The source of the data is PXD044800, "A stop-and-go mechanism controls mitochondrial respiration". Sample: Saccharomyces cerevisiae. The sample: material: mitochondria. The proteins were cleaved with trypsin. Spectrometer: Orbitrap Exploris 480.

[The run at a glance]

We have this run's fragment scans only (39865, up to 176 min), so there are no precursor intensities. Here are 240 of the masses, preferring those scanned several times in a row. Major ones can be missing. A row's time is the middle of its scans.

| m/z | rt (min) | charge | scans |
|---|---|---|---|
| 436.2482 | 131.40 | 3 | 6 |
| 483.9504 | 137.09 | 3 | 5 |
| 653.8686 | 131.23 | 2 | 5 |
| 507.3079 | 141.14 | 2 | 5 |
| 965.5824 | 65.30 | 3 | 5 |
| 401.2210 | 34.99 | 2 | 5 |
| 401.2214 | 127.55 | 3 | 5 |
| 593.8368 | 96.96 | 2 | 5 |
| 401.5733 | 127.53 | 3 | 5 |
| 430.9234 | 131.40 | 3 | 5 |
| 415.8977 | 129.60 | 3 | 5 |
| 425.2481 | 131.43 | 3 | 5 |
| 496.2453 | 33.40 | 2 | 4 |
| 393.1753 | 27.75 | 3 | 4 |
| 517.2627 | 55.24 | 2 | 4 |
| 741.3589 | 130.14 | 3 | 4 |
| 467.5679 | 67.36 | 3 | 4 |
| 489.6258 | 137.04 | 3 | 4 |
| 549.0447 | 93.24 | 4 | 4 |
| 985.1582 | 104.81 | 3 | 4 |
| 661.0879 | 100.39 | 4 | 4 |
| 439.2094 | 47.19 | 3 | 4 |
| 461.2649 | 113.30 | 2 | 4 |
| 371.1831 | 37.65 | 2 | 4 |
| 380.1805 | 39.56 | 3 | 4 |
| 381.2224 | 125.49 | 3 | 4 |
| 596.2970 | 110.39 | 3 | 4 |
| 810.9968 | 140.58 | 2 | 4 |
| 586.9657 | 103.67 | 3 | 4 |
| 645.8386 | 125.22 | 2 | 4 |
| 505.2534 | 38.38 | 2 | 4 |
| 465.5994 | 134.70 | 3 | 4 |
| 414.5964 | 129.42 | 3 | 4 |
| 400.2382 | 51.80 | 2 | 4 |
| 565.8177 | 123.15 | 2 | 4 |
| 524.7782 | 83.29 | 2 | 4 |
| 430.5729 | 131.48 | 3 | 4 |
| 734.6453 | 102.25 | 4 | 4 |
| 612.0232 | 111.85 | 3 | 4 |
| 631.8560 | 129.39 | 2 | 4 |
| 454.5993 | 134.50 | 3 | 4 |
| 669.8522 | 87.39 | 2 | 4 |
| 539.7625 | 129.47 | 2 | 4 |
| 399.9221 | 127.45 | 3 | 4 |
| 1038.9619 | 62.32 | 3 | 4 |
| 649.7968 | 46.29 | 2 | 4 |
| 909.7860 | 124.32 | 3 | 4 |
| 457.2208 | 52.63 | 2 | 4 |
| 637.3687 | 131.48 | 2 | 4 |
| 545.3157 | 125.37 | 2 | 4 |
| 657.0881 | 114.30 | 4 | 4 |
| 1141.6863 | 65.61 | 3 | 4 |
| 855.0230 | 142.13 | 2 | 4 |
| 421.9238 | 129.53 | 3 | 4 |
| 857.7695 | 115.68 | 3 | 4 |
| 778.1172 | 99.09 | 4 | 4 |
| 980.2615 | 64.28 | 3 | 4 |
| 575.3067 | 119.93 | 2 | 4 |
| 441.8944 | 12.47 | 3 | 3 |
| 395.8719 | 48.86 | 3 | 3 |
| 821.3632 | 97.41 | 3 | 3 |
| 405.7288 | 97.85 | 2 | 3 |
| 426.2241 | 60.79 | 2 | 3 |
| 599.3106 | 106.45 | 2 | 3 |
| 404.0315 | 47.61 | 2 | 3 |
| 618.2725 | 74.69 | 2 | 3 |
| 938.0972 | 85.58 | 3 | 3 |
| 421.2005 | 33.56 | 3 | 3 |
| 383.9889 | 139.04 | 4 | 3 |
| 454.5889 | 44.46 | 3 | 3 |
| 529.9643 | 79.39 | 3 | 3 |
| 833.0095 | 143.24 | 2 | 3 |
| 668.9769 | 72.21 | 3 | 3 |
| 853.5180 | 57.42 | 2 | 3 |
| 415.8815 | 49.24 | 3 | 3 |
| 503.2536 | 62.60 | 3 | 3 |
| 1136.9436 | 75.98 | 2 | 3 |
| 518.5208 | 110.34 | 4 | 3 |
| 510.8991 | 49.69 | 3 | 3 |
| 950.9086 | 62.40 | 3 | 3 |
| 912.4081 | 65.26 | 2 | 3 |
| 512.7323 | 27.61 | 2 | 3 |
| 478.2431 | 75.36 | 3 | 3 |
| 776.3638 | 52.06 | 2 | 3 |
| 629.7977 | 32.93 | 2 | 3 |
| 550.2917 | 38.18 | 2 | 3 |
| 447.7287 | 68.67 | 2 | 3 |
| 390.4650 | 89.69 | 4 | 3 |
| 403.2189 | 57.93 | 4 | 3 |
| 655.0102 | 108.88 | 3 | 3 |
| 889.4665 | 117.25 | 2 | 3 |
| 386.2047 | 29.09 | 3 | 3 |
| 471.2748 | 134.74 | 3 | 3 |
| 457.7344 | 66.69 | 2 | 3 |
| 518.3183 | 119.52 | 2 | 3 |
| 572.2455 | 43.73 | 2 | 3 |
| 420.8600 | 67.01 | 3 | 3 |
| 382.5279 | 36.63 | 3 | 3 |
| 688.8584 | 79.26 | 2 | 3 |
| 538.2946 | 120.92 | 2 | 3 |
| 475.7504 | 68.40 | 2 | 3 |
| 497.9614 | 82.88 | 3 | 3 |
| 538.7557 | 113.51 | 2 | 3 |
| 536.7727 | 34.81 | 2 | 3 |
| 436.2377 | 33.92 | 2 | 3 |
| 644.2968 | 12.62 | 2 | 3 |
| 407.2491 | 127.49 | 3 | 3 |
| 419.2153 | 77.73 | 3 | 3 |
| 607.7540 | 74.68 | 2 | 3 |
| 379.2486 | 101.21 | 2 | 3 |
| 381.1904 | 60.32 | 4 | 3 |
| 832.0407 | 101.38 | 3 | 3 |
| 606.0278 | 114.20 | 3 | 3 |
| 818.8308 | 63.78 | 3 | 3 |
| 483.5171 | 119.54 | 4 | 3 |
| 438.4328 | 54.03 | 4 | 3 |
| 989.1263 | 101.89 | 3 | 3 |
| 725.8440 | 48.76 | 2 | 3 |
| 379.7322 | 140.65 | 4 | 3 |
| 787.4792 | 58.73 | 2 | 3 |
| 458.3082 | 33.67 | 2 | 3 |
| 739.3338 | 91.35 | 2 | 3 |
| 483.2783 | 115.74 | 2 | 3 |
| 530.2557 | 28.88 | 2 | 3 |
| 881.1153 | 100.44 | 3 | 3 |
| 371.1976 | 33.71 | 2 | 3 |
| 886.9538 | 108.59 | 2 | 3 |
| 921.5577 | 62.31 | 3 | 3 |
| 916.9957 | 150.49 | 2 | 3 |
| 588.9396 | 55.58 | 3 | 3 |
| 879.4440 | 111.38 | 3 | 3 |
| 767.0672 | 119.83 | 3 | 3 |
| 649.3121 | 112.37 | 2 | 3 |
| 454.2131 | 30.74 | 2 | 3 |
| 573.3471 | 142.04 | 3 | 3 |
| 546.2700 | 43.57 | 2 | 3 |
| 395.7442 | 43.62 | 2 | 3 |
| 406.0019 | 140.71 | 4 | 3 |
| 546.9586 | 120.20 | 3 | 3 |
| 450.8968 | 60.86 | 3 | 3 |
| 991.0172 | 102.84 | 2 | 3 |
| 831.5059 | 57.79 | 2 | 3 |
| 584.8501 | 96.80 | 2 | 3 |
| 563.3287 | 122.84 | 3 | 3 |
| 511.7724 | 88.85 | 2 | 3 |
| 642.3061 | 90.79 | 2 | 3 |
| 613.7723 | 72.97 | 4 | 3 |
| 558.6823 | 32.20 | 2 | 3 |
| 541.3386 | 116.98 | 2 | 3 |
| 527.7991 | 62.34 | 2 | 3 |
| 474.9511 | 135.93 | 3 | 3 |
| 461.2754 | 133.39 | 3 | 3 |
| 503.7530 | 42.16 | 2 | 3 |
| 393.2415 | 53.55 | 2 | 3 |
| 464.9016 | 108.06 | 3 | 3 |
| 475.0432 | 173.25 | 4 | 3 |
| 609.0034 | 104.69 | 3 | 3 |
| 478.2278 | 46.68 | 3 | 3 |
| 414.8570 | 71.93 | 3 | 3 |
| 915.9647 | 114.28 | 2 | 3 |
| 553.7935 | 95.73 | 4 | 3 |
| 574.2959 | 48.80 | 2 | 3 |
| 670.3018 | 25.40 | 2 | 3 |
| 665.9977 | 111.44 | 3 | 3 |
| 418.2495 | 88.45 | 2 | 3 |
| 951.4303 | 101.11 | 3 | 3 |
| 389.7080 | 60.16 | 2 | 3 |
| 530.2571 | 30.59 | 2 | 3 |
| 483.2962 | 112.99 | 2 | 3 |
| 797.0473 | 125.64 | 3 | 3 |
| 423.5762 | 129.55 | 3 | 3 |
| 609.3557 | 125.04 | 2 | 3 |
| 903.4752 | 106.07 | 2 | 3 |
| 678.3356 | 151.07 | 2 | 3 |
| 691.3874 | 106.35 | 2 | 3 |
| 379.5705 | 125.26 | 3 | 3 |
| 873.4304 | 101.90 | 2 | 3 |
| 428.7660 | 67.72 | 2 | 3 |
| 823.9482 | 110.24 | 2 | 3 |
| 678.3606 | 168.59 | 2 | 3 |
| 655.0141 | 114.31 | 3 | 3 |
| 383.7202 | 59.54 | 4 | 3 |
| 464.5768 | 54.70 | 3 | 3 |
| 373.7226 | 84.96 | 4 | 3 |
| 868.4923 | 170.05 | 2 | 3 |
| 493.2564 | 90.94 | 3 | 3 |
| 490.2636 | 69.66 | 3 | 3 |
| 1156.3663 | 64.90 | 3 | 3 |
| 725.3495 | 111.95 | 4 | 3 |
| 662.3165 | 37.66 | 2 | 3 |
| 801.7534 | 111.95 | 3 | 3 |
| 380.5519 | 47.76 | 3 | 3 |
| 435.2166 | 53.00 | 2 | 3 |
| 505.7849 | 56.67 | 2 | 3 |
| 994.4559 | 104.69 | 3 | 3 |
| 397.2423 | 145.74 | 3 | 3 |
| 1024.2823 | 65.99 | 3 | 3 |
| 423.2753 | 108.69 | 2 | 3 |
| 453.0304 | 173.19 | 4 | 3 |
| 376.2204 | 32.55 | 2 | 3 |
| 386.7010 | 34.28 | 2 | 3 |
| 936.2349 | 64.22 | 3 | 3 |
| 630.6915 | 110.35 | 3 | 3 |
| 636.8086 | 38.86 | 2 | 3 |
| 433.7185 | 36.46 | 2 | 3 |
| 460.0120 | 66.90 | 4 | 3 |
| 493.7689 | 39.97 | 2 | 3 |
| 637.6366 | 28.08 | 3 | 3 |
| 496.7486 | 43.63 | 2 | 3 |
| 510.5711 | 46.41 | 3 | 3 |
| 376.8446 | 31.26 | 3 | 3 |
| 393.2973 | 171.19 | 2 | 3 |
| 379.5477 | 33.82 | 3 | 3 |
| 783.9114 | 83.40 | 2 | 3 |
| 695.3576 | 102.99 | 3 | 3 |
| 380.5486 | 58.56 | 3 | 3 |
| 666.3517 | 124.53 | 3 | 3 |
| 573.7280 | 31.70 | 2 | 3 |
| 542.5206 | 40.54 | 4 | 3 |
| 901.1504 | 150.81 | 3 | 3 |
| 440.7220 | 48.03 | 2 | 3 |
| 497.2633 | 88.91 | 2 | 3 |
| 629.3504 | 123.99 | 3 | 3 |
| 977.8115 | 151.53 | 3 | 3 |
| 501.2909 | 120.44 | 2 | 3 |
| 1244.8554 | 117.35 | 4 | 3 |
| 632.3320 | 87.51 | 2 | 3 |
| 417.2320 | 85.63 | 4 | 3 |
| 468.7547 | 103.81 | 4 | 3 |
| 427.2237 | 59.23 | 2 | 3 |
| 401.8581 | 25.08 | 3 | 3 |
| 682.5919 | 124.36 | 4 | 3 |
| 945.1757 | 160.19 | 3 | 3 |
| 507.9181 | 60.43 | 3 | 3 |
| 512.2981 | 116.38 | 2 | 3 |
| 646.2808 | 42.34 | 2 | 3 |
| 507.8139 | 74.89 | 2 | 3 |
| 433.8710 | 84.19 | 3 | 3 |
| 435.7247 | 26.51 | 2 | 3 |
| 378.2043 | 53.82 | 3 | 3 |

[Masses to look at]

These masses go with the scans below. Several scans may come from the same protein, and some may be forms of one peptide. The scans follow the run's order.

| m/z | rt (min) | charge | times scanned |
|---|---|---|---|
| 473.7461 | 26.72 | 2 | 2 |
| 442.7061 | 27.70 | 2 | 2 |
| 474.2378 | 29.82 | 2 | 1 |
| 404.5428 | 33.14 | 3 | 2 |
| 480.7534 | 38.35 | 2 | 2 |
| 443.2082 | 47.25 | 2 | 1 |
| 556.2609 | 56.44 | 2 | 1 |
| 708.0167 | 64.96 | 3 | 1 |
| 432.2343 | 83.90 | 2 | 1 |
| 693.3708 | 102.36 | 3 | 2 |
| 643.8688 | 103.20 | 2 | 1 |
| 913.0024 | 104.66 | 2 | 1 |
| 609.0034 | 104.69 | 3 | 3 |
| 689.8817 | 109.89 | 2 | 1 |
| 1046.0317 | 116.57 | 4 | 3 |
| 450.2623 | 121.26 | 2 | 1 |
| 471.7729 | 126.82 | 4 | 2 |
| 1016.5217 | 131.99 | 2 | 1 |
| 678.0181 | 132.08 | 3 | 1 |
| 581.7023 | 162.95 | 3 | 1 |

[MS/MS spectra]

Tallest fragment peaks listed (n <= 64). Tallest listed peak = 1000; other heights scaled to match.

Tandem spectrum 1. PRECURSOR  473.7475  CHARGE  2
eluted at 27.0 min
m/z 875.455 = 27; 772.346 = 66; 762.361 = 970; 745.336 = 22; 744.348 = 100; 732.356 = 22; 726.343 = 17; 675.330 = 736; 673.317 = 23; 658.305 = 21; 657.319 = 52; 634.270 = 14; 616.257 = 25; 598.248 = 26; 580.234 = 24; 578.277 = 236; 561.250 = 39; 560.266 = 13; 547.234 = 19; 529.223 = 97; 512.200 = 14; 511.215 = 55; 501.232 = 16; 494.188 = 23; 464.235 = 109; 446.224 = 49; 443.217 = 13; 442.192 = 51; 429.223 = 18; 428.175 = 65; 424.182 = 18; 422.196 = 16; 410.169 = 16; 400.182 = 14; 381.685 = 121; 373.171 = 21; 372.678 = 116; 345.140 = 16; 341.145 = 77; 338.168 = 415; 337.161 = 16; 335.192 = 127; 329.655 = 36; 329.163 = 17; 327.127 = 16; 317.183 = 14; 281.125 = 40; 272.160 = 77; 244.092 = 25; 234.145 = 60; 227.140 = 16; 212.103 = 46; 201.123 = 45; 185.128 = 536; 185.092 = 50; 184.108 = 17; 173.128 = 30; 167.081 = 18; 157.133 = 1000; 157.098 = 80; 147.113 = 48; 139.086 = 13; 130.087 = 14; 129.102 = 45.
Candidate: ALSPNETSK
Reliability: 99%
Also possible: none
Fragment assignments: 129.10 -> y1-H2O; 130.09 -> y1-NH3; 147.11 -> y1; 157.10 -> internal SP-CO; 157.13 -> a2; 167.08 -> internal SP-H2O; 173.13 -> internal LS-CO; 184.11 -> internal PN-CO; 185.09 -> internal SP; 185.13 -> b2; 201.12 -> internal LS; 212.10 -> internal PN; 234.15 -> y2; 244.09 -> internal NE; 272.16 -> b3; 317.18 -> y3-H2O; 327.13 -> internal NET-H2O; 329.16 -> y6-H2O++; 329.66 -> y6-NH3++; 335.19 -> y3; 338.17 -> y6++; 341.15 -> internal PNE; 345.14 -> internal NET; 372.68 -> y7-H2O++; 373.17 -> y7-NH3++; 381.69 -> y7++; 428.18 -> internal SPNE; 429.22 -> y8-H2O++; 442.19 -> internal PNET; 446.22 -> y4-H2O; 464.24 -> y4; 529.22 -> internal PNETS; 560.27 -> y5-H2O; 561.25 -> y5-NH3; 578.28 -> y5; 657.32 -> y6-H2O; 658.31 -> y6-NH3; 675.33 -> y6; 744.35 -> y7-H2O; 745.34 -> y7-NH3; 762.36 -> y7

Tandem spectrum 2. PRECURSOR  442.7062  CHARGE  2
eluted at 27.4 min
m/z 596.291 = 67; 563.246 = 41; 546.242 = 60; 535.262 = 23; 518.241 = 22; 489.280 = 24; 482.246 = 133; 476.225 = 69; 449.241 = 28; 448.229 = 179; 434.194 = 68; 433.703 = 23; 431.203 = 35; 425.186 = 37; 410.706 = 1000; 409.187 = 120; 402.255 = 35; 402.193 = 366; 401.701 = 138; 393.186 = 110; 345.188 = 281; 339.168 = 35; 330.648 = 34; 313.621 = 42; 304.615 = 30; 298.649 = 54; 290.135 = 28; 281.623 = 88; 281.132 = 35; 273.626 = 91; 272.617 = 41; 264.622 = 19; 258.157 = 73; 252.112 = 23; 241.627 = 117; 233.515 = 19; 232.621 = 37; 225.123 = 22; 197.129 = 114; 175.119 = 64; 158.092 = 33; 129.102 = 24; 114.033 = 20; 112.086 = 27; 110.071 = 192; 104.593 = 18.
Candidate: [-17.0265]-QLNHSM[+15.9949]R
Reliability: 99%
Also possible: none
Fragment assignments: 110.07 -> imm H; 112.09 -> imm R-NH3; 158.09 -> y1-NH3; 175.12 -> y1; 197.13 -> a2; 225.12 -> b2; 241.63 -> y4-CH4SO++; 258.16 -> y2-CH4SO; 264.62 -> y4-H2O++; 273.63 -> y4++; 298.65 -> y5-CH4SO++; 330.65 -> y5++; 339.17 -> b3; 345.19 -> y3-CH4SO; 409.19 -> y3; 410.71 -> parent-CH4SO++; 433.70 -> parent-H2O++; 434.19 -> parent-NH3++; 448.23 -> a4; 476.23 -> b4; 482.25 -> y4-CH4SO; 546.24 -> y4; 596.29 -> y5-CH4SO

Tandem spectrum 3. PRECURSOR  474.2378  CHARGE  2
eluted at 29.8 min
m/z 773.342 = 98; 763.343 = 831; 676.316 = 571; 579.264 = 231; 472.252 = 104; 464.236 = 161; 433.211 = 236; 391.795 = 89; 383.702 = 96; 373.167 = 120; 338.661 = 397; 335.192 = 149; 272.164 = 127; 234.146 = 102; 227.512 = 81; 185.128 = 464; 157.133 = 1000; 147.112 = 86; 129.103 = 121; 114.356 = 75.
Relative to scan 1, this peptide measures about 0.98 Da heavier. Recurring here: scan 1's b2, b3, y1, y2, y3 and y4. Moved by the same mass, divided by the ion's charge: scan 1's y5 to 579.26, y6 to 676.32, y6++ to 338.66, y7 to 763.34.
Candidate: ALSPN[+0.9840]ETSK
Reliability: 99%
Also possible: none
Fragment assignments: 129.10 -> y1-H2O; 147.11 -> y1; 157.13 -> a2; 185.13 -> b2; 234.15 -> y2; 272.16 -> b3; 335.19 -> y3; 338.66 -> y6++; 373.17 -> y7-H2O++; 464.24 -> y4; 579.26 -> y5; 676.32 -> y6; 763.34 -> y7

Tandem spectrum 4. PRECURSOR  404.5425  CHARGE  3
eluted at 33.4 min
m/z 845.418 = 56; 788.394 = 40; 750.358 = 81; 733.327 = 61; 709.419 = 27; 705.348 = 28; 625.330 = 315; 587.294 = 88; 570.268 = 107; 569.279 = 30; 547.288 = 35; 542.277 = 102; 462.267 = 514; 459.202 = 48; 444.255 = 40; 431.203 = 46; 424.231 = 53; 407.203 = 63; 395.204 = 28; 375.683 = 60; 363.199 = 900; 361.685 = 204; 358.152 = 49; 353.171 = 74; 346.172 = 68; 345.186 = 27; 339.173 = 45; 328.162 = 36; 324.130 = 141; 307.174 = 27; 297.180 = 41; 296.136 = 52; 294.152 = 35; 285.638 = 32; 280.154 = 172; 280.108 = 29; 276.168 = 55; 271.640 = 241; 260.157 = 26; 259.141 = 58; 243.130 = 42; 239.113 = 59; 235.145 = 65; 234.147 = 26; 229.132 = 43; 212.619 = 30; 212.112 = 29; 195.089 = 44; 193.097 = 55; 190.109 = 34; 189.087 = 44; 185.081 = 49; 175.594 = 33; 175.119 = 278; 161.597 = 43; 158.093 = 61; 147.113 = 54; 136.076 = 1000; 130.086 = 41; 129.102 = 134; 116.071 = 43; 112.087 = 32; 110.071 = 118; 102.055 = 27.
Candidate: KTHGYYVSTR
Reliability: 99%
Also possible: none
Fragment assignments: 110.07 -> imm H; 112.09 -> imm R-NH3; 136.08 -> imm Y; 158.09 -> y1-NH3; 175.12 -> y1; 175.59 -> b3-NH3++; 189.09 -> internal ST; 195.09 -> internal HG; 212.62 -> b4++; 239.11 -> internal TH; 259.14 -> y2-NH3; 276.17 -> y2; 285.64 -> b5-NH3++; 294.15 -> b5++; 296.14 -> internal THG; 328.16 -> y8+++; 345.19 -> y3-H2O; 346.17 -> y3-NH3; 358.15 -> internal HGY; 363.20 -> y3; 375.68 -> b6++; 407.20 -> b4-NH3; 424.23 -> b4; 444.26 -> y4-H2O; 459.20 -> internal THGY; 462.27 -> y4; 569.28 -> b5-H2O; 570.27 -> b5-NH3; 587.29 -> b5; 625.33 -> y5; 733.33 -> b6-NH3; 750.36 -> b6; 788.39 -> y6; 845.42 -> y7

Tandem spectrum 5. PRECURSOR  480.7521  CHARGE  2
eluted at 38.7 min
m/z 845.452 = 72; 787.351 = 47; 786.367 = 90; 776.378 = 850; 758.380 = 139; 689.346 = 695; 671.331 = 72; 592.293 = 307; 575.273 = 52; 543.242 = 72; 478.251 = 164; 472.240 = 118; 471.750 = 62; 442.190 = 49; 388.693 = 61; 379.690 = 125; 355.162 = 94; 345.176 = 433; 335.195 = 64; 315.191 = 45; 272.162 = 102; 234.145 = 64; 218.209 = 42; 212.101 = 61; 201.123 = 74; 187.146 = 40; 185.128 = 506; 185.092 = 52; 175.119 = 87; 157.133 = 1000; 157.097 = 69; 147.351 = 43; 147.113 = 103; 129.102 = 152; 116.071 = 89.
Compared with scan 1, this peptide measures about 14.01 Da heavier. Shared peaks include that scan's b2, b3, y1, y2 and y3. Shifted by that mass, divided by the ion's charge: that scan's y4 to 478.25, y5 to 592.29, y6 to 689.35, y6++ to 345.18, y7 to 776.38.
Candidate: ALSPNE[+14.0157]TSK
Reliability: 90%
Also possible: none
Fragment assignments: 129.10 -> y1-H2O; 147.11 -> y1; 157.10 -> internal SP-CO; 157.13 -> a2; 185.09 -> internal SP; 185.13 -> b2; 201.12 -> internal LS; 212.10 -> internal PN; 234.15 -> y2; 272.16 -> b3; 335.20 -> y3; 345.18 -> y6++; 355.16 -> internal PNE[+14.0157]; 379.69 -> y7-H2O++; 388.69 -> y7++; 442.19 -> internal SPNE[+14.0157]; 471.75 -> parent-H2O++; 472.24 -> parent-NH3++; 478.25 -> y4; 543.24 -> internal PNE[+14.0157]TS; 575.27 -> y5-NH3; 592.29 -> y5; 671.33 -> y6-H2O; 689.35 -> y6; 776.38 -> y7

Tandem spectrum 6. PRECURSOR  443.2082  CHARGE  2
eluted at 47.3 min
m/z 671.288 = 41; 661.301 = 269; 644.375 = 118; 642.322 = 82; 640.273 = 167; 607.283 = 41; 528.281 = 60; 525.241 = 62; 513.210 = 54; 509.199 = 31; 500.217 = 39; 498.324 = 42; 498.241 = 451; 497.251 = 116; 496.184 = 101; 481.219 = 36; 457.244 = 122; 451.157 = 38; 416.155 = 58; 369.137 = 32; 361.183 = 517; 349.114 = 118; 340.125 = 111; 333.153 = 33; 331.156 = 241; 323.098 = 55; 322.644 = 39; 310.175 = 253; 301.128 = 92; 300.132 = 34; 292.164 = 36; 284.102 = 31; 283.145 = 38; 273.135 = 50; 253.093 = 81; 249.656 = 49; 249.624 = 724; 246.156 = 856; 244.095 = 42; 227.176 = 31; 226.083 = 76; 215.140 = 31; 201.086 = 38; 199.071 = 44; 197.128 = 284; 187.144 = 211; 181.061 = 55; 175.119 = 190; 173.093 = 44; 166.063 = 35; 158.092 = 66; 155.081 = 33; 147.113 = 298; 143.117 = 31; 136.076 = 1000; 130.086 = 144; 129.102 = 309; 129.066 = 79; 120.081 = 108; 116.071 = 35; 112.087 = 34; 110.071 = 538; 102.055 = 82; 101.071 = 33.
Candidate: ENNAFYK
Reliability: 98%
Also possible: none
Fragment assignments: 102.06 -> a1; 120.08 -> imm F; 129.10 -> y1-H2O; 130.09 -> y1-NH3; 136.08 -> imm Y; 147.11 -> y1; 226.08 -> b2-H2O; 244.10 -> b2; 292.16 -> y2-H2O; 300.13 -> internal NNA; 310.18 -> y2; 340.13 -> b3-H2O; 457.24 -> y3; 528.28 -> y4; 642.32 -> y5

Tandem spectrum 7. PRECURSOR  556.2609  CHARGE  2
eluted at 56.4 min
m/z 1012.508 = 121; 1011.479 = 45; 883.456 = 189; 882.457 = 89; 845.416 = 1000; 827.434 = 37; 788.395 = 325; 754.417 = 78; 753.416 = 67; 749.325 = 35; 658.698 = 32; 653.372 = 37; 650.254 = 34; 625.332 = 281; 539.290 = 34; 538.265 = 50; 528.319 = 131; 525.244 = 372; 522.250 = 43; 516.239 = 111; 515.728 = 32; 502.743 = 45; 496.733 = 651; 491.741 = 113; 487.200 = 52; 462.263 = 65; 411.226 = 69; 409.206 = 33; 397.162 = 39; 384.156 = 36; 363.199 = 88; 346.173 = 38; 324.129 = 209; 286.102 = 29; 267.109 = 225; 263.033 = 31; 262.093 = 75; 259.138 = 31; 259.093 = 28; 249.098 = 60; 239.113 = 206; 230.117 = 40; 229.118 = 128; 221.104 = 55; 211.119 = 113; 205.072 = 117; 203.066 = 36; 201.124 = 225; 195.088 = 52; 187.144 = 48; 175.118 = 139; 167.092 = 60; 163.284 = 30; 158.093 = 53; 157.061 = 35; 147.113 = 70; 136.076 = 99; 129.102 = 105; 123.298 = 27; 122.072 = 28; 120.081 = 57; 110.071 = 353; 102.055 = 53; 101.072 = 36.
Against scan 4, this peptide measures about 100.10 Da lighter. The peaks in common include that scan's y1, y3, y4, y5, y6 and y7. Moved by the same mass: scan 4's b4 to 324.13 (b3 here), b6 to 650.25 (b5 here).
Candidate: [+27.9949]-THGYYVSTR
Reliability: 85%
Also possible: none
Fragment assignments: 102.06 -> a1; 110.07 -> imm H; 136.08 -> imm Y; 158.09 -> y1-NH3; 167.09 -> internal HG-CO; 175.12 -> y1; 195.09 -> internal HG; 239.11 -> a2; 249.10 -> b2-H2O; 259.14 -> y2-NH3; 267.11 -> b2; 324.13 -> b3; 346.17 -> y3-NH3; 363.20 -> y3; 384.16 -> internal GYY; 462.26 -> y4; 491.74 -> y8++; 625.33 -> y5; 650.25 -> b5; 749.33 -> b6; 788.40 -> y6; 845.42 -> y7

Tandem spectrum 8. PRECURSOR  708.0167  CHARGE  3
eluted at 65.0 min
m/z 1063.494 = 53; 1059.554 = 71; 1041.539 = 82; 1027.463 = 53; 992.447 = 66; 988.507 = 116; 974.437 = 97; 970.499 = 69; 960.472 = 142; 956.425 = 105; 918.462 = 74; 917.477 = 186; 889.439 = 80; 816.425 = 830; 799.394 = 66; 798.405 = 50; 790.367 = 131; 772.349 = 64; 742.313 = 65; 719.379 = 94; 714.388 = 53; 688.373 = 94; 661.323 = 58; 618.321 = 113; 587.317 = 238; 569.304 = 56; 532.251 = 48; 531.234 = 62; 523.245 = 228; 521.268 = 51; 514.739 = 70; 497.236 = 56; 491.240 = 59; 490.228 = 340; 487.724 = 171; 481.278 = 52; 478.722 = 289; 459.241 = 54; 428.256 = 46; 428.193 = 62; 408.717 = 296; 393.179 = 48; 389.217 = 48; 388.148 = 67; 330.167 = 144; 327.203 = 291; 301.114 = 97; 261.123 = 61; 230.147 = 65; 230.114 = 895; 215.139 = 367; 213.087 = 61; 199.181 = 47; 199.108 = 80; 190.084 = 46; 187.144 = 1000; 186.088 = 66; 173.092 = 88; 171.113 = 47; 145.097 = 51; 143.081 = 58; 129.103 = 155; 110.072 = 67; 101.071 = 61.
Candidate: TLDGQSSTTTAAATPTKPYPN
Reliability: 99%
Also possible: none
Fragment assignments: 101.07 -> imm Q; 143.08 -> internal AA; 145.10 -> internal TA-CO; 171.11 -> internal TP-CO; 173.09 -> internal TA; 186.09 -> internal GQ; 187.14 -> a2; 199.11 -> internal TP; 213.09 -> y2-NH3; 215.14 -> b2; 230.11 -> y2; 261.12 -> internal PY; 301.11 -> internal DGQ; 327.20 -> internal PTK; 330.17 -> b3; 388.15 -> internal DGQS; 389.22 -> internal KPY; 393.18 -> y3; 408.72 -> y7++; 459.24 -> y8++; 490.23 -> y4; 497.24 -> b5-H2O; 521.27 -> y10-H2O++; 587.32 -> internal PTKPY; 618.32 -> y5; 719.38 -> y6; 772.35 -> b8-H2O; 790.37 -> b8; 798.41 -> y7-H2O; 799.39 -> y7-NH3; 816.43 -> y7; 917.48 -> y8; 970.50 -> y9-H2O; 974.44 -> b10-H2O; 988.51 -> y9; 992.45 -> b10; 1041.54 -> y10-H2O; 1059.55 -> y10; 1063.49 -> b11

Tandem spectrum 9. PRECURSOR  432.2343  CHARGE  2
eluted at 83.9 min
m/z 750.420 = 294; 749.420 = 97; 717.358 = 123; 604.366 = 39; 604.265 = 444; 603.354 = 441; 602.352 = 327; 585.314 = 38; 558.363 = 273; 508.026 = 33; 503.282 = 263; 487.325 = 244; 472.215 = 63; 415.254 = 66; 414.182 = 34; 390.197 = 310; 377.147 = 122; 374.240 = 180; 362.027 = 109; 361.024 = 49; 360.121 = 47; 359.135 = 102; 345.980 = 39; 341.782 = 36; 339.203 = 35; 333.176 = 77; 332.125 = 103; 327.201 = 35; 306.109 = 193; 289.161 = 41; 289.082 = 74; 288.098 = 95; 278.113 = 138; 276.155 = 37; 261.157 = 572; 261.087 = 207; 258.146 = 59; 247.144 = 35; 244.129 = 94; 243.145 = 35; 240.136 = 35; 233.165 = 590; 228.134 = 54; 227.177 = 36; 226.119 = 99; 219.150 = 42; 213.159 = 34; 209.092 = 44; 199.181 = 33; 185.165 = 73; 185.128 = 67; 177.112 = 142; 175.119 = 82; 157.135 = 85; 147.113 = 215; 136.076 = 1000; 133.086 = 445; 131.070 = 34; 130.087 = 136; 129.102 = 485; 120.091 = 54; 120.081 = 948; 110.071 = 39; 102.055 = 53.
Candidate: no confident match

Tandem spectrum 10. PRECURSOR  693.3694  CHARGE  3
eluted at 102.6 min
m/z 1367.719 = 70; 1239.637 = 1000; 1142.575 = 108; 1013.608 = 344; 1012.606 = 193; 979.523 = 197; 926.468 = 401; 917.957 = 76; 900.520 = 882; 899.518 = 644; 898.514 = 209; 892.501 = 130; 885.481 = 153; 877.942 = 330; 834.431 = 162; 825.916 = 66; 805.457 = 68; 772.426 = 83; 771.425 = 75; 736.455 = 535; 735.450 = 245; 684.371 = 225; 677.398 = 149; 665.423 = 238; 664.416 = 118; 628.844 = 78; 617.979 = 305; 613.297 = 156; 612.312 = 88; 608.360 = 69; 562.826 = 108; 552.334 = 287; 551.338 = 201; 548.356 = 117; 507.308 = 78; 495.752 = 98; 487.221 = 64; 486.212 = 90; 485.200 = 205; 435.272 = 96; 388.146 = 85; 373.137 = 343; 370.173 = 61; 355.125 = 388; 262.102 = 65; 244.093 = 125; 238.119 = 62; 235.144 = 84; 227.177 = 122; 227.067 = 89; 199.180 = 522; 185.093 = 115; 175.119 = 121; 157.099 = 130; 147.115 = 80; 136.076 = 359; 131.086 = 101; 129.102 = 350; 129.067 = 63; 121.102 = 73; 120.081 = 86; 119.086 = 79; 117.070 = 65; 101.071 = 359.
Candidate: LIPSANDKPYSSQELFLR
Reliability: 99%
Also possible: none
Fragment assignments: 101.07 -> imm Q; 120.08 -> imm F; 136.08 -> imm Y; 175.12 -> y1; 199.18 -> a2; 227.18 -> b2; 370.17 -> internal PSAN; 388.15 -> internal SAND; 435.27 -> y3; 485.20 -> internal PSAND; 548.36 -> y4; 613.30 -> internal PSANDK; 617.98 -> y16+++; 677.40 -> y5; 684.37 -> y11++; 805.46 -> y6; 825.92 -> y14-NH3++; 834.43 -> y14++; 877.94 -> y15++; 917.96 -> y16-NH3++; 926.47 -> y16++; 979.52 -> y8; 1239.64 -> y10

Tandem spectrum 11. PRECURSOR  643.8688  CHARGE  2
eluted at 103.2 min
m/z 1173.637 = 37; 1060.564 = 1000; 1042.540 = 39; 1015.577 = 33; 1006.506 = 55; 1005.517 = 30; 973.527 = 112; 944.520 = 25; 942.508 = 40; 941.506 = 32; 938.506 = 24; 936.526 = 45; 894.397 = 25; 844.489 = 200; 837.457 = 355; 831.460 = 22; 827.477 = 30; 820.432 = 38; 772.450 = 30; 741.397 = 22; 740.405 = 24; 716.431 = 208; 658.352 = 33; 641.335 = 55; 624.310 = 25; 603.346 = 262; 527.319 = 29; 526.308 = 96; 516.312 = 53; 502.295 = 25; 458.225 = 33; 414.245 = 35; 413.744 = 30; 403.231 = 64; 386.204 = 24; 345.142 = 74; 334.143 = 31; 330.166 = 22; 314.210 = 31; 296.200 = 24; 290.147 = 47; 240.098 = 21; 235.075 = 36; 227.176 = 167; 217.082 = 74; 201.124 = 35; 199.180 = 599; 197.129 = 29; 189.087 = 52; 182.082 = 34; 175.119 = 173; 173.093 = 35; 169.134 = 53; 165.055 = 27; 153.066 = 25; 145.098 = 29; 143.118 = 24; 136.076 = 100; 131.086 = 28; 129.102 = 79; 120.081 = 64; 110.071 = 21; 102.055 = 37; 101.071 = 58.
Candidate: LISEQLSIIDR
Reliability: 99%
Also possible: none
Fragment assignments: 101.07 -> imm Q; 102.06 -> imm E; 175.12 -> y1; 189.09 -> internal SE-CO; 199.18 -> a2; 201.12 -> internal IS; 217.08 -> internal SE; 227.18 -> b2; 290.15 -> y2; 296.20 -> b3-H2O; 314.21 -> b3; 330.17 -> internal ISE; 345.14 -> internal SEQ; 386.20 -> y3-NH3; 403.23 -> y3; 413.74 -> y7-H2O++; 458.23 -> internal ISEQ; 516.31 -> y4; 603.35 -> y5; 716.43 -> y6; 844.49 -> y7; 973.53 -> y8; 1060.56 -> y9; 1173.64 -> y10

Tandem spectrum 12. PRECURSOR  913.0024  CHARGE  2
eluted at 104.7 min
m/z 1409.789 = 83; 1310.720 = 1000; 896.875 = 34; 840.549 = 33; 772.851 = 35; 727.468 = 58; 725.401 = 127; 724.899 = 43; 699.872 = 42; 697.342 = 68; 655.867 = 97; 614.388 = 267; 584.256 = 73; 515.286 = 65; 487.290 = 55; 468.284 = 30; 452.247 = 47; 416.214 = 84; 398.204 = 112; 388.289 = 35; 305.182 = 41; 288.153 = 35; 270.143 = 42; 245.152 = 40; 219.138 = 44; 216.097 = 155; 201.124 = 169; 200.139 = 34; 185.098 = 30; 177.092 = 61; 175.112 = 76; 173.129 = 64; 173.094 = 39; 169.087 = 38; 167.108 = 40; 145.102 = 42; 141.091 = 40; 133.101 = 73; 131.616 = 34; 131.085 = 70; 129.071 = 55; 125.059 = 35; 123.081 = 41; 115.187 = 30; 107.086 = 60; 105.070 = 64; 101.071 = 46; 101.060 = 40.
Candidate: SLSQVPEDEILPELKK
Reliability: 99%
Also possible: none
Fragment assignments: 101.07 -> imm Q; 173.13 -> a2; 201.12 -> b2; 216.10 -> internal SQ; 270.14 -> b3-H2O; 288.15 -> b3; 388.29 -> y3; 398.20 -> b4-H2O; 416.21 -> b4; 468.28 -> internal PELK; 487.29 -> a5; 515.29 -> b5; 584.26 -> internal PEDEI; 614.39 -> y5; 655.87 -> y11++; 697.34 -> internal PEDEIL; 727.47 -> y6; 840.55 -> y7; 1310.72 -> y11; 1409.79 -> y12

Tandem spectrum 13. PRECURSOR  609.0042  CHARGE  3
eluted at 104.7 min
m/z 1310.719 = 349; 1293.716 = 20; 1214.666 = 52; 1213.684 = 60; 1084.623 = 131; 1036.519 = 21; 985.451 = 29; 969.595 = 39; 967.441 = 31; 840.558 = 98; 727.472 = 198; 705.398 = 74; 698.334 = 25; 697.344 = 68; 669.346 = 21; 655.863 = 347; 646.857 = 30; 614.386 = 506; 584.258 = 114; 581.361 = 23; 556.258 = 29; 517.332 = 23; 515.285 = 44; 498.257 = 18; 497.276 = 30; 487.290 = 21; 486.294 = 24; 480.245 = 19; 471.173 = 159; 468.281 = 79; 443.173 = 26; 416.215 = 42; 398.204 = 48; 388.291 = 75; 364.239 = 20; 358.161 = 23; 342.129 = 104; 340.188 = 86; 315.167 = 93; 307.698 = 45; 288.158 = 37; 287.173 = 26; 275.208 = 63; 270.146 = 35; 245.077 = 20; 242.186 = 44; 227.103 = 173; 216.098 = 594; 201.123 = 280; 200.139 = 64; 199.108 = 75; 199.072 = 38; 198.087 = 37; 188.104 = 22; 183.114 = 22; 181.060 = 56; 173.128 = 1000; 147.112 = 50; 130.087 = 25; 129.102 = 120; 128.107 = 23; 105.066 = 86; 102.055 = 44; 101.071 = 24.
The same neutral mass as scan 12, in a different charge state and at about the same time. Shared peaks include scan 12's b4, b5, y3, y5, y6, y7, y11 and y11++.
Candidate: SLSQVPEDEILPELKK
Reliability: 99%
Also possible: none
Fragment assignments: 101.07 -> imm Q; 102.06 -> imm E; 129.10 -> y1-H2O; 130.09 -> y1-NH3; 147.11 -> y1; 173.13 -> a2; 183.11 -> b2-H2O; 188.10 -> internal SQ-CO; 198.09 -> internal SQ-H2O; 199.11 -> internal PE-CO; 201.12 -> b2; 216.10 -> internal SQ; 227.10 -> internal PE; 242.19 -> internal LK; 245.08 -> internal ED; 270.15 -> b3-H2O; 275.21 -> y2; 288.16 -> b3; 307.70 -> y5++; 315.17 -> internal SQV; 340.19 -> internal LPE; 342.13 -> internal PED; 358.16 -> internal DEI; 364.24 -> y6++; 388.29 -> y3; 398.20 -> b4-H2O; 416.22 -> b4; 468.28 -> internal PELK; 471.17 -> internal PEDE; 487.29 -> a5; 497.28 -> b5-H2O; 498.26 -> b5-NH3; 515.29 -> b5; 517.33 -> y4; 584.26 -> internal PEDEI; 614.39 -> y5; 646.86 -> y11-H2O++; 655.86 -> y11++; 697.34 -> internal PEDEIL; 705.40 -> y12++; 727.47 -> y6; 840.56 -> y7; 967.44 -> b9-H2O; 969.60 -> y8; 985.45 -> b9; 1084.62 -> y9; 1310.72 -> y11

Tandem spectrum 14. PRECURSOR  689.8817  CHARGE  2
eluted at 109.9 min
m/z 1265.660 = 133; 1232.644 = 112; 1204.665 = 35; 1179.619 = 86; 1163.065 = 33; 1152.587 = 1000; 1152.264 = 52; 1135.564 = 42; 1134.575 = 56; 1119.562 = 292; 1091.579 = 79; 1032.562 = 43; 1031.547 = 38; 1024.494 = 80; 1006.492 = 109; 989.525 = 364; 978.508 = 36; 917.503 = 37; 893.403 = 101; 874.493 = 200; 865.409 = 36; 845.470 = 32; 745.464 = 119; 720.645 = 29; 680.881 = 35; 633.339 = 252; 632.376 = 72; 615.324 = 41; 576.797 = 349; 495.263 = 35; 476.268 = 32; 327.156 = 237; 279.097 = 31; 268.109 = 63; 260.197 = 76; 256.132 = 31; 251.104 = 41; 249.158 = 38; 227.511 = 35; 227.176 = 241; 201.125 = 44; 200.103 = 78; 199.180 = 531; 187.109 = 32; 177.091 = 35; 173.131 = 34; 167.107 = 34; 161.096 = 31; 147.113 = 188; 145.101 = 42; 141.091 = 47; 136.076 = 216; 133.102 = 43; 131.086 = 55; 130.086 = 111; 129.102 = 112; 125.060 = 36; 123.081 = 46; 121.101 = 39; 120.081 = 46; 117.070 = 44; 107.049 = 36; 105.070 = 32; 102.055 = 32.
Candidate: LLYDEIRSELK
Reliability: 99%
Also possible: none
Fragment assignments: 102.06 -> imm E; 129.10 -> y1-H2O; 130.09 -> y1-NH3; 136.08 -> imm Y; 147.11 -> y1; 199.18 -> a2; 227.18 -> b2; 251.10 -> internal YD-CO; 260.20 -> y2; 279.10 -> internal YD; 476.27 -> y4; 495.26 -> y8++; 576.80 -> y9++; 632.38 -> y5; 633.34 -> y10++; 680.88 -> parent-H2O++; 745.46 -> y6; 874.49 -> y7; 989.53 -> y8; 1119.56 -> b9; 1134.58 -> y9-H2O; 1135.56 -> y9-NH3; 1152.59 -> y9; 1232.64 -> b10; 1265.66 -> y10

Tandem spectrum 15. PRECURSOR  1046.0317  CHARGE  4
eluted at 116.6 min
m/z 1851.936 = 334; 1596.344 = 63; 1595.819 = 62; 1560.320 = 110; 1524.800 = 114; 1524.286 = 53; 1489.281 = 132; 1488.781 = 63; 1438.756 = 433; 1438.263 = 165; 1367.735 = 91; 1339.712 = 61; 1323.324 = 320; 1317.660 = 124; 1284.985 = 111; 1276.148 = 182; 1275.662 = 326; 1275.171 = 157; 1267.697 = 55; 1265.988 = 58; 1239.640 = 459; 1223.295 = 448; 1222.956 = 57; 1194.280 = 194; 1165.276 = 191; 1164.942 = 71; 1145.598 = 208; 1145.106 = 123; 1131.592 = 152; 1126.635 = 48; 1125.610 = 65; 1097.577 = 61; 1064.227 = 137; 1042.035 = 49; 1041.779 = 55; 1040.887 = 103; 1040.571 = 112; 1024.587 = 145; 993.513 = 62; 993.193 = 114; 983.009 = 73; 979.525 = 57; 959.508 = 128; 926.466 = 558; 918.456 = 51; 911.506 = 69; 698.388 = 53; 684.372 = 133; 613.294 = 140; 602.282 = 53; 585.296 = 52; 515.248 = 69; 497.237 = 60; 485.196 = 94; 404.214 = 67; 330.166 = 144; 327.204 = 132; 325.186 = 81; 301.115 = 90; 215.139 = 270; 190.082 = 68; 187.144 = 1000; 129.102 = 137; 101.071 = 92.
Against scan 8, the neutral mass is about 2059.07 Da heavier. Recurring here: that scan's b2 and b3. Moved by the same mass, divided by the ion's charge: scan 8's y7++ to 1438.26 (y25++ here), y8++ to 1488.78 (y26++ here).
Candidate: TLDGQSSTTTAAATPTKPYPNLIPSANDKPYSSQELFLR
Reliability: 90%
Also possible: none
Fragment assignments: 101.07 -> imm Q; 187.14 -> a2; 215.14 -> b2; 301.12 -> internal DGQ; 325.19 -> internal PNL; 327.20 -> internal PTK; 330.17 -> b3; 497.24 -> b5-H2O; 515.25 -> b5; 602.28 -> b6; 613.29 -> internal PSANDK; 684.37 -> y11++; 698.39 -> internal PYPNLI; 926.47 -> y16++; 979.53 -> y8; 983.01 -> y17++; 1041.78 -> parent-NH3++++; 1042.04 -> parent-NH3++++ isotope; 1097.58 -> y30+++; 1145.11 -> y20++; 1145.60 -> y20++ isotope; 1164.94 -> y32+++; 1165.28 -> y32+++ isotope; 1222.96 -> y34+++; 1239.64 -> y10; 1275.17 -> y22++; 1367.74 -> y11; 1438.26 -> y25++; 1438.76 -> y25++ isotope; 1488.78 -> y26++; 1489.28 -> y26++ isotope; 1524.29 -> y27++; 1524.80 -> y27++ isotope; 1851.94 -> y16

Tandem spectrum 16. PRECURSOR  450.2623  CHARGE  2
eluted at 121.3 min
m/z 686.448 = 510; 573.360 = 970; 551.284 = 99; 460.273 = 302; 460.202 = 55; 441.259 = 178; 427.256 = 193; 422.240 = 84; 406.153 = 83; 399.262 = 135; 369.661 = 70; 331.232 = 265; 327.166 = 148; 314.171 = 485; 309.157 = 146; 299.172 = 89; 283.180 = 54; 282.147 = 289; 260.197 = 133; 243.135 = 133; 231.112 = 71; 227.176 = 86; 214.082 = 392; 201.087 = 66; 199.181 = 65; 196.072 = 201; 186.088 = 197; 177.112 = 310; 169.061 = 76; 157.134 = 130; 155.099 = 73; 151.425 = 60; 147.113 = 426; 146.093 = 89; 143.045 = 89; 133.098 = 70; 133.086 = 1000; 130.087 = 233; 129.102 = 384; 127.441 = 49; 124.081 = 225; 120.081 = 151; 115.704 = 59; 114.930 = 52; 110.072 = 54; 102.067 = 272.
Candidate: [+27.9949]-NALLEAIK
Reliability: 80%
Also possible: none
Fragment assignments: 129.10 -> y1-H2O; 130.09 -> y1-NH3; 143.05 -> b1; 147.11 -> y1; 186.09 -> a2; 196.07 -> b2-H2O; 199.18 -> internal LL-CO; 201.09 -> internal EA; 214.08 -> b2; 227.18 -> internal LL; 243.14 -> internal LE; 260.20 -> y2; 299.17 -> a3; 309.16 -> b3-H2O; 314.17 -> internal LEA; 327.17 -> b3; 331.23 -> y3; 422.24 -> b4-H2O; 427.26 -> internal ALLE; 441.26 -> parent-H2O++; 460.27 -> y4; 551.28 -> b5-H2O; 573.36 -> y5; 686.45 -> y6

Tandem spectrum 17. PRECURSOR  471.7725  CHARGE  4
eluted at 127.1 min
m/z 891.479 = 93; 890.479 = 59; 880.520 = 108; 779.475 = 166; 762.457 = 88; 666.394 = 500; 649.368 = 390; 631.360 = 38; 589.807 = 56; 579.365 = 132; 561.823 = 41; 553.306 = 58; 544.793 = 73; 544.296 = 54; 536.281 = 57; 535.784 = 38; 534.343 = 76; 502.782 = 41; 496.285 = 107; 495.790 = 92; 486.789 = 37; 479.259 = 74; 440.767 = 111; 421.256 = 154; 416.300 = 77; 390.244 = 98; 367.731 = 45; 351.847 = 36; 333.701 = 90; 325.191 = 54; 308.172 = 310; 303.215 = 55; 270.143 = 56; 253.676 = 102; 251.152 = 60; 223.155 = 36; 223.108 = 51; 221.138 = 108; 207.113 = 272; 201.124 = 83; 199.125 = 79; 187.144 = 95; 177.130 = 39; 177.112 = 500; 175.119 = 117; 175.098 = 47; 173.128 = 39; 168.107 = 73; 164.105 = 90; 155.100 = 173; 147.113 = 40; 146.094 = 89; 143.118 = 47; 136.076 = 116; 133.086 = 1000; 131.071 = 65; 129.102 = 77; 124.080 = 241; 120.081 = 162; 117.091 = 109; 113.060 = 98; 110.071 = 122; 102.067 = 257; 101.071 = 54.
Candidate: GIHIIDLNQTLSYLKR
Reliability: 99%
Also possible: none
Fragment assignments: 101.07 -> imm Q; 110.07 -> imm H; 136.08 -> imm Y; 143.12 -> a2; 173.13 -> internal LS-CO; 175.12 -> y1; 201.12 -> internal LS; 223.16 -> internal IH-CO; 251.15 -> internal IH; 303.22 -> y2; 308.17 -> b3; 325.19 -> b6++; 333.70 -> y5++; 390.24 -> y6++; 416.30 -> y3; 421.26 -> b4; 440.77 -> y7++; 495.79 -> y8-H2O++; 496.29 -> y8-NH3++; 502.78 -> b9++; 534.34 -> b5; 544.30 -> b10-H2O++; 544.79 -> b10-NH3++; 553.31 -> b10++; 561.82 -> y9++; 579.37 -> y4; 631.36 -> b6-H2O; 649.37 -> b6; 666.39 -> y5; 762.46 -> b7; 779.48 -> y6; 880.52 -> y7

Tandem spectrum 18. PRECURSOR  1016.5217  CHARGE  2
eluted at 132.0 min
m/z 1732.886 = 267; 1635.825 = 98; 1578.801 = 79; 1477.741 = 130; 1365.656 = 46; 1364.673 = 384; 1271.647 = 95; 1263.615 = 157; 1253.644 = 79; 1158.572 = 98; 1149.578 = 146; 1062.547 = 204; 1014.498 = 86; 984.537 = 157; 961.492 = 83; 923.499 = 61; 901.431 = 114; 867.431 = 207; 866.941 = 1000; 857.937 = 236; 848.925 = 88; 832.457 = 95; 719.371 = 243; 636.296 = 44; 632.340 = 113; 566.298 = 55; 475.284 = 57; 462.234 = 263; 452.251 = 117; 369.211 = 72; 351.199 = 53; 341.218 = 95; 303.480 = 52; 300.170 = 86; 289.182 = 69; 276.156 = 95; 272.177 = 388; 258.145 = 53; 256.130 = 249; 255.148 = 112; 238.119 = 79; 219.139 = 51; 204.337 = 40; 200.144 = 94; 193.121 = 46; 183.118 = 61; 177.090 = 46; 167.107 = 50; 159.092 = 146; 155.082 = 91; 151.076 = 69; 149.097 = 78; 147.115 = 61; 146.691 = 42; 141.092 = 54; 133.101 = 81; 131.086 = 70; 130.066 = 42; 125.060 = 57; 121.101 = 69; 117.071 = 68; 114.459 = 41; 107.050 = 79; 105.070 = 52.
Candidate: WIPGTLTNSTEISGIWEK
Reliability: 99%
Also possible: none
Fragment assignments: 147.12 -> y1; 155.08 -> internal PG; 159.09 -> imm W; 238.12 -> internal PGT-H2O; 256.13 -> internal PGT; 258.15 -> y2-H2O; 272.18 -> a2; 276.16 -> y2; 300.17 -> b2; 369.21 -> internal IPGT; 462.23 -> y3; 632.34 -> y5; 719.37 -> y6; 832.46 -> y7; 857.94 -> y16-H2O++; 866.94 -> y16++; 961.49 -> y8; 1062.55 -> y9; 1149.58 -> y10; 1263.62 -> y11; 1364.67 -> y12; 1477.74 -> y13; 1578.80 -> y14; 1635.83 -> y15; 1732.89 -> y16

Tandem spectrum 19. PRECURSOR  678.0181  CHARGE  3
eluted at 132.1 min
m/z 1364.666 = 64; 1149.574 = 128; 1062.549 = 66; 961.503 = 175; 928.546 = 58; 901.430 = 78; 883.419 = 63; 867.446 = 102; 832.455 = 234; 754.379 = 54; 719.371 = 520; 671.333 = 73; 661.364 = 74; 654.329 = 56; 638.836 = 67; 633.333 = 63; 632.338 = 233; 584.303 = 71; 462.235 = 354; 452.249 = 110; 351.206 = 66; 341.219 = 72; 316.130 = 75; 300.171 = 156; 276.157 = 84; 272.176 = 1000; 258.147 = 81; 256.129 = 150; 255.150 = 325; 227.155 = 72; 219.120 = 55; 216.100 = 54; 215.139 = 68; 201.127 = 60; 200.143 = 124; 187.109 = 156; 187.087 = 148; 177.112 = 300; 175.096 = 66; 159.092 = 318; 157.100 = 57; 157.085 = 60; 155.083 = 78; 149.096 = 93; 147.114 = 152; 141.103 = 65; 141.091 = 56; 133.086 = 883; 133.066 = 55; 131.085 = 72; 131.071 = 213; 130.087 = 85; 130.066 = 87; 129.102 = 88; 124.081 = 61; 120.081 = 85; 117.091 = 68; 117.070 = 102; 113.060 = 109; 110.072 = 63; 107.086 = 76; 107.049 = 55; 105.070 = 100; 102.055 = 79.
Same neutral mass as scan 18, at another charge and at about the same time. Shared peaks include that scan's y3, y5, y6, y7, y8, y9, y10 and y12.
Candidate: WIPGTLTNSTEISGIWEK
Reliability: 99%
Also possible: none
Fragment assignments: 102.06 -> imm E; 129.10 -> y1-H2O; 130.07 -> y2-NH3++; 130.09 -> y1-NH3; 147.11 -> y1; 155.08 -> internal PG; 159.09 -> imm W; 215.14 -> internal TL; 216.10 -> internal TN; 256.13 -> internal PGT; 258.15 -> y2-H2O; 272.18 -> a2; 276.16 -> y2; 300.17 -> b2; 316.13 -> internal WE; 462.24 -> y3; 584.30 -> internal PGTLTN; 632.34 -> y5; 719.37 -> y6; 832.46 -> y7; 961.50 -> y8; 1062.55 -> y9; 1149.57 -> y10; 1364.67 -> y12

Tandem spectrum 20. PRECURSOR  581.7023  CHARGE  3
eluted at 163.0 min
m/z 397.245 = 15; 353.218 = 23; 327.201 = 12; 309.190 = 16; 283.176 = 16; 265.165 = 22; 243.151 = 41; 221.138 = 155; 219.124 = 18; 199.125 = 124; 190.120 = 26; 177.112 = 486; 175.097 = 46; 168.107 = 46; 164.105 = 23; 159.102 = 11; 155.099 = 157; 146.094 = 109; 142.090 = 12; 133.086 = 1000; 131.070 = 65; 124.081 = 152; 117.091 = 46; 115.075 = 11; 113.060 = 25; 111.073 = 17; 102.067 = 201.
Candidate: none found

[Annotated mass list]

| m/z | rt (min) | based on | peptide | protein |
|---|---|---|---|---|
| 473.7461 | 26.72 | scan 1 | ALSPNETSK | MRP4 |
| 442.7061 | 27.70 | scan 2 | [-17.0265]-QLNHSM[+15.9949]R | MRP4 |
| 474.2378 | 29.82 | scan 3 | ALSPN[+0.9840]ETSK | MRP4 |
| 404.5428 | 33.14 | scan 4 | KTHGYYVSTR | MRP4 |
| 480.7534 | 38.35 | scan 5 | ALSPNE[+14.0157]TSK | MRP4 |
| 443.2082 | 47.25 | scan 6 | ENNAFYK | CBS2 |
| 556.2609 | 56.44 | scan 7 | [+27.9949]-THGYYVSTR | MRP4 |
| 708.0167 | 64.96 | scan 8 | TLDGQSSTTTAAATPTKPYPN | MRP4 |
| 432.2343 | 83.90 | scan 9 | not assigned | - |
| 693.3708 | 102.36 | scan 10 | LIPSANDKPYSSQELFLR | MRP4 |
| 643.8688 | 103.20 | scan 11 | LISEQLSIIDR | CBS2 |
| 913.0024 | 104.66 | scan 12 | SLSQVPEDEILPELKK | MRP4 |
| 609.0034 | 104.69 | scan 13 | SLSQVPEDEILPELKK | MRP4 |
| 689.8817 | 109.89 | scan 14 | LLYDEIRSELK | MRP4 |
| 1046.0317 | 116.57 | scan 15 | TLDGQSSTTTAAATPTKPYPNLIPSANDKPYSSQELFLR | MRP4 |
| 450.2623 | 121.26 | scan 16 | [+27.9949]-NALLEAIK (uncertain) | MRP4, if the peptide is right |
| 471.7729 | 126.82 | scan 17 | GIHIIDLNQTLSYLKR | MRP4 |
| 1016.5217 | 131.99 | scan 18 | WIPGTLTNSTEISGIWEK | MRP4 |
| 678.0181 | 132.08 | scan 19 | WIPGTLTNSTEISGIWEK | MRP4 |
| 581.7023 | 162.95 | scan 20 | not assigned | - |

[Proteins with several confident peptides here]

- Scans 1, 2, 3, 4, 5, 7, 8, 10, 12, 13, 14, 15, 17, 18 and 19: 11 peptides of Small ribosomal subunit protein uS2m (MRP4, P32902). These scans cover residues 49-75, 111-156, 216-231, 265-292 and 305-313 of its 394 residues. Scan 16 may belong here too.
- Scans 6 and 11: 2 peptides of Cytochrome B translational activator CBS2 (CBS2, P14905). These scans cover residues 207-213 and 284-294 of its 389 residues.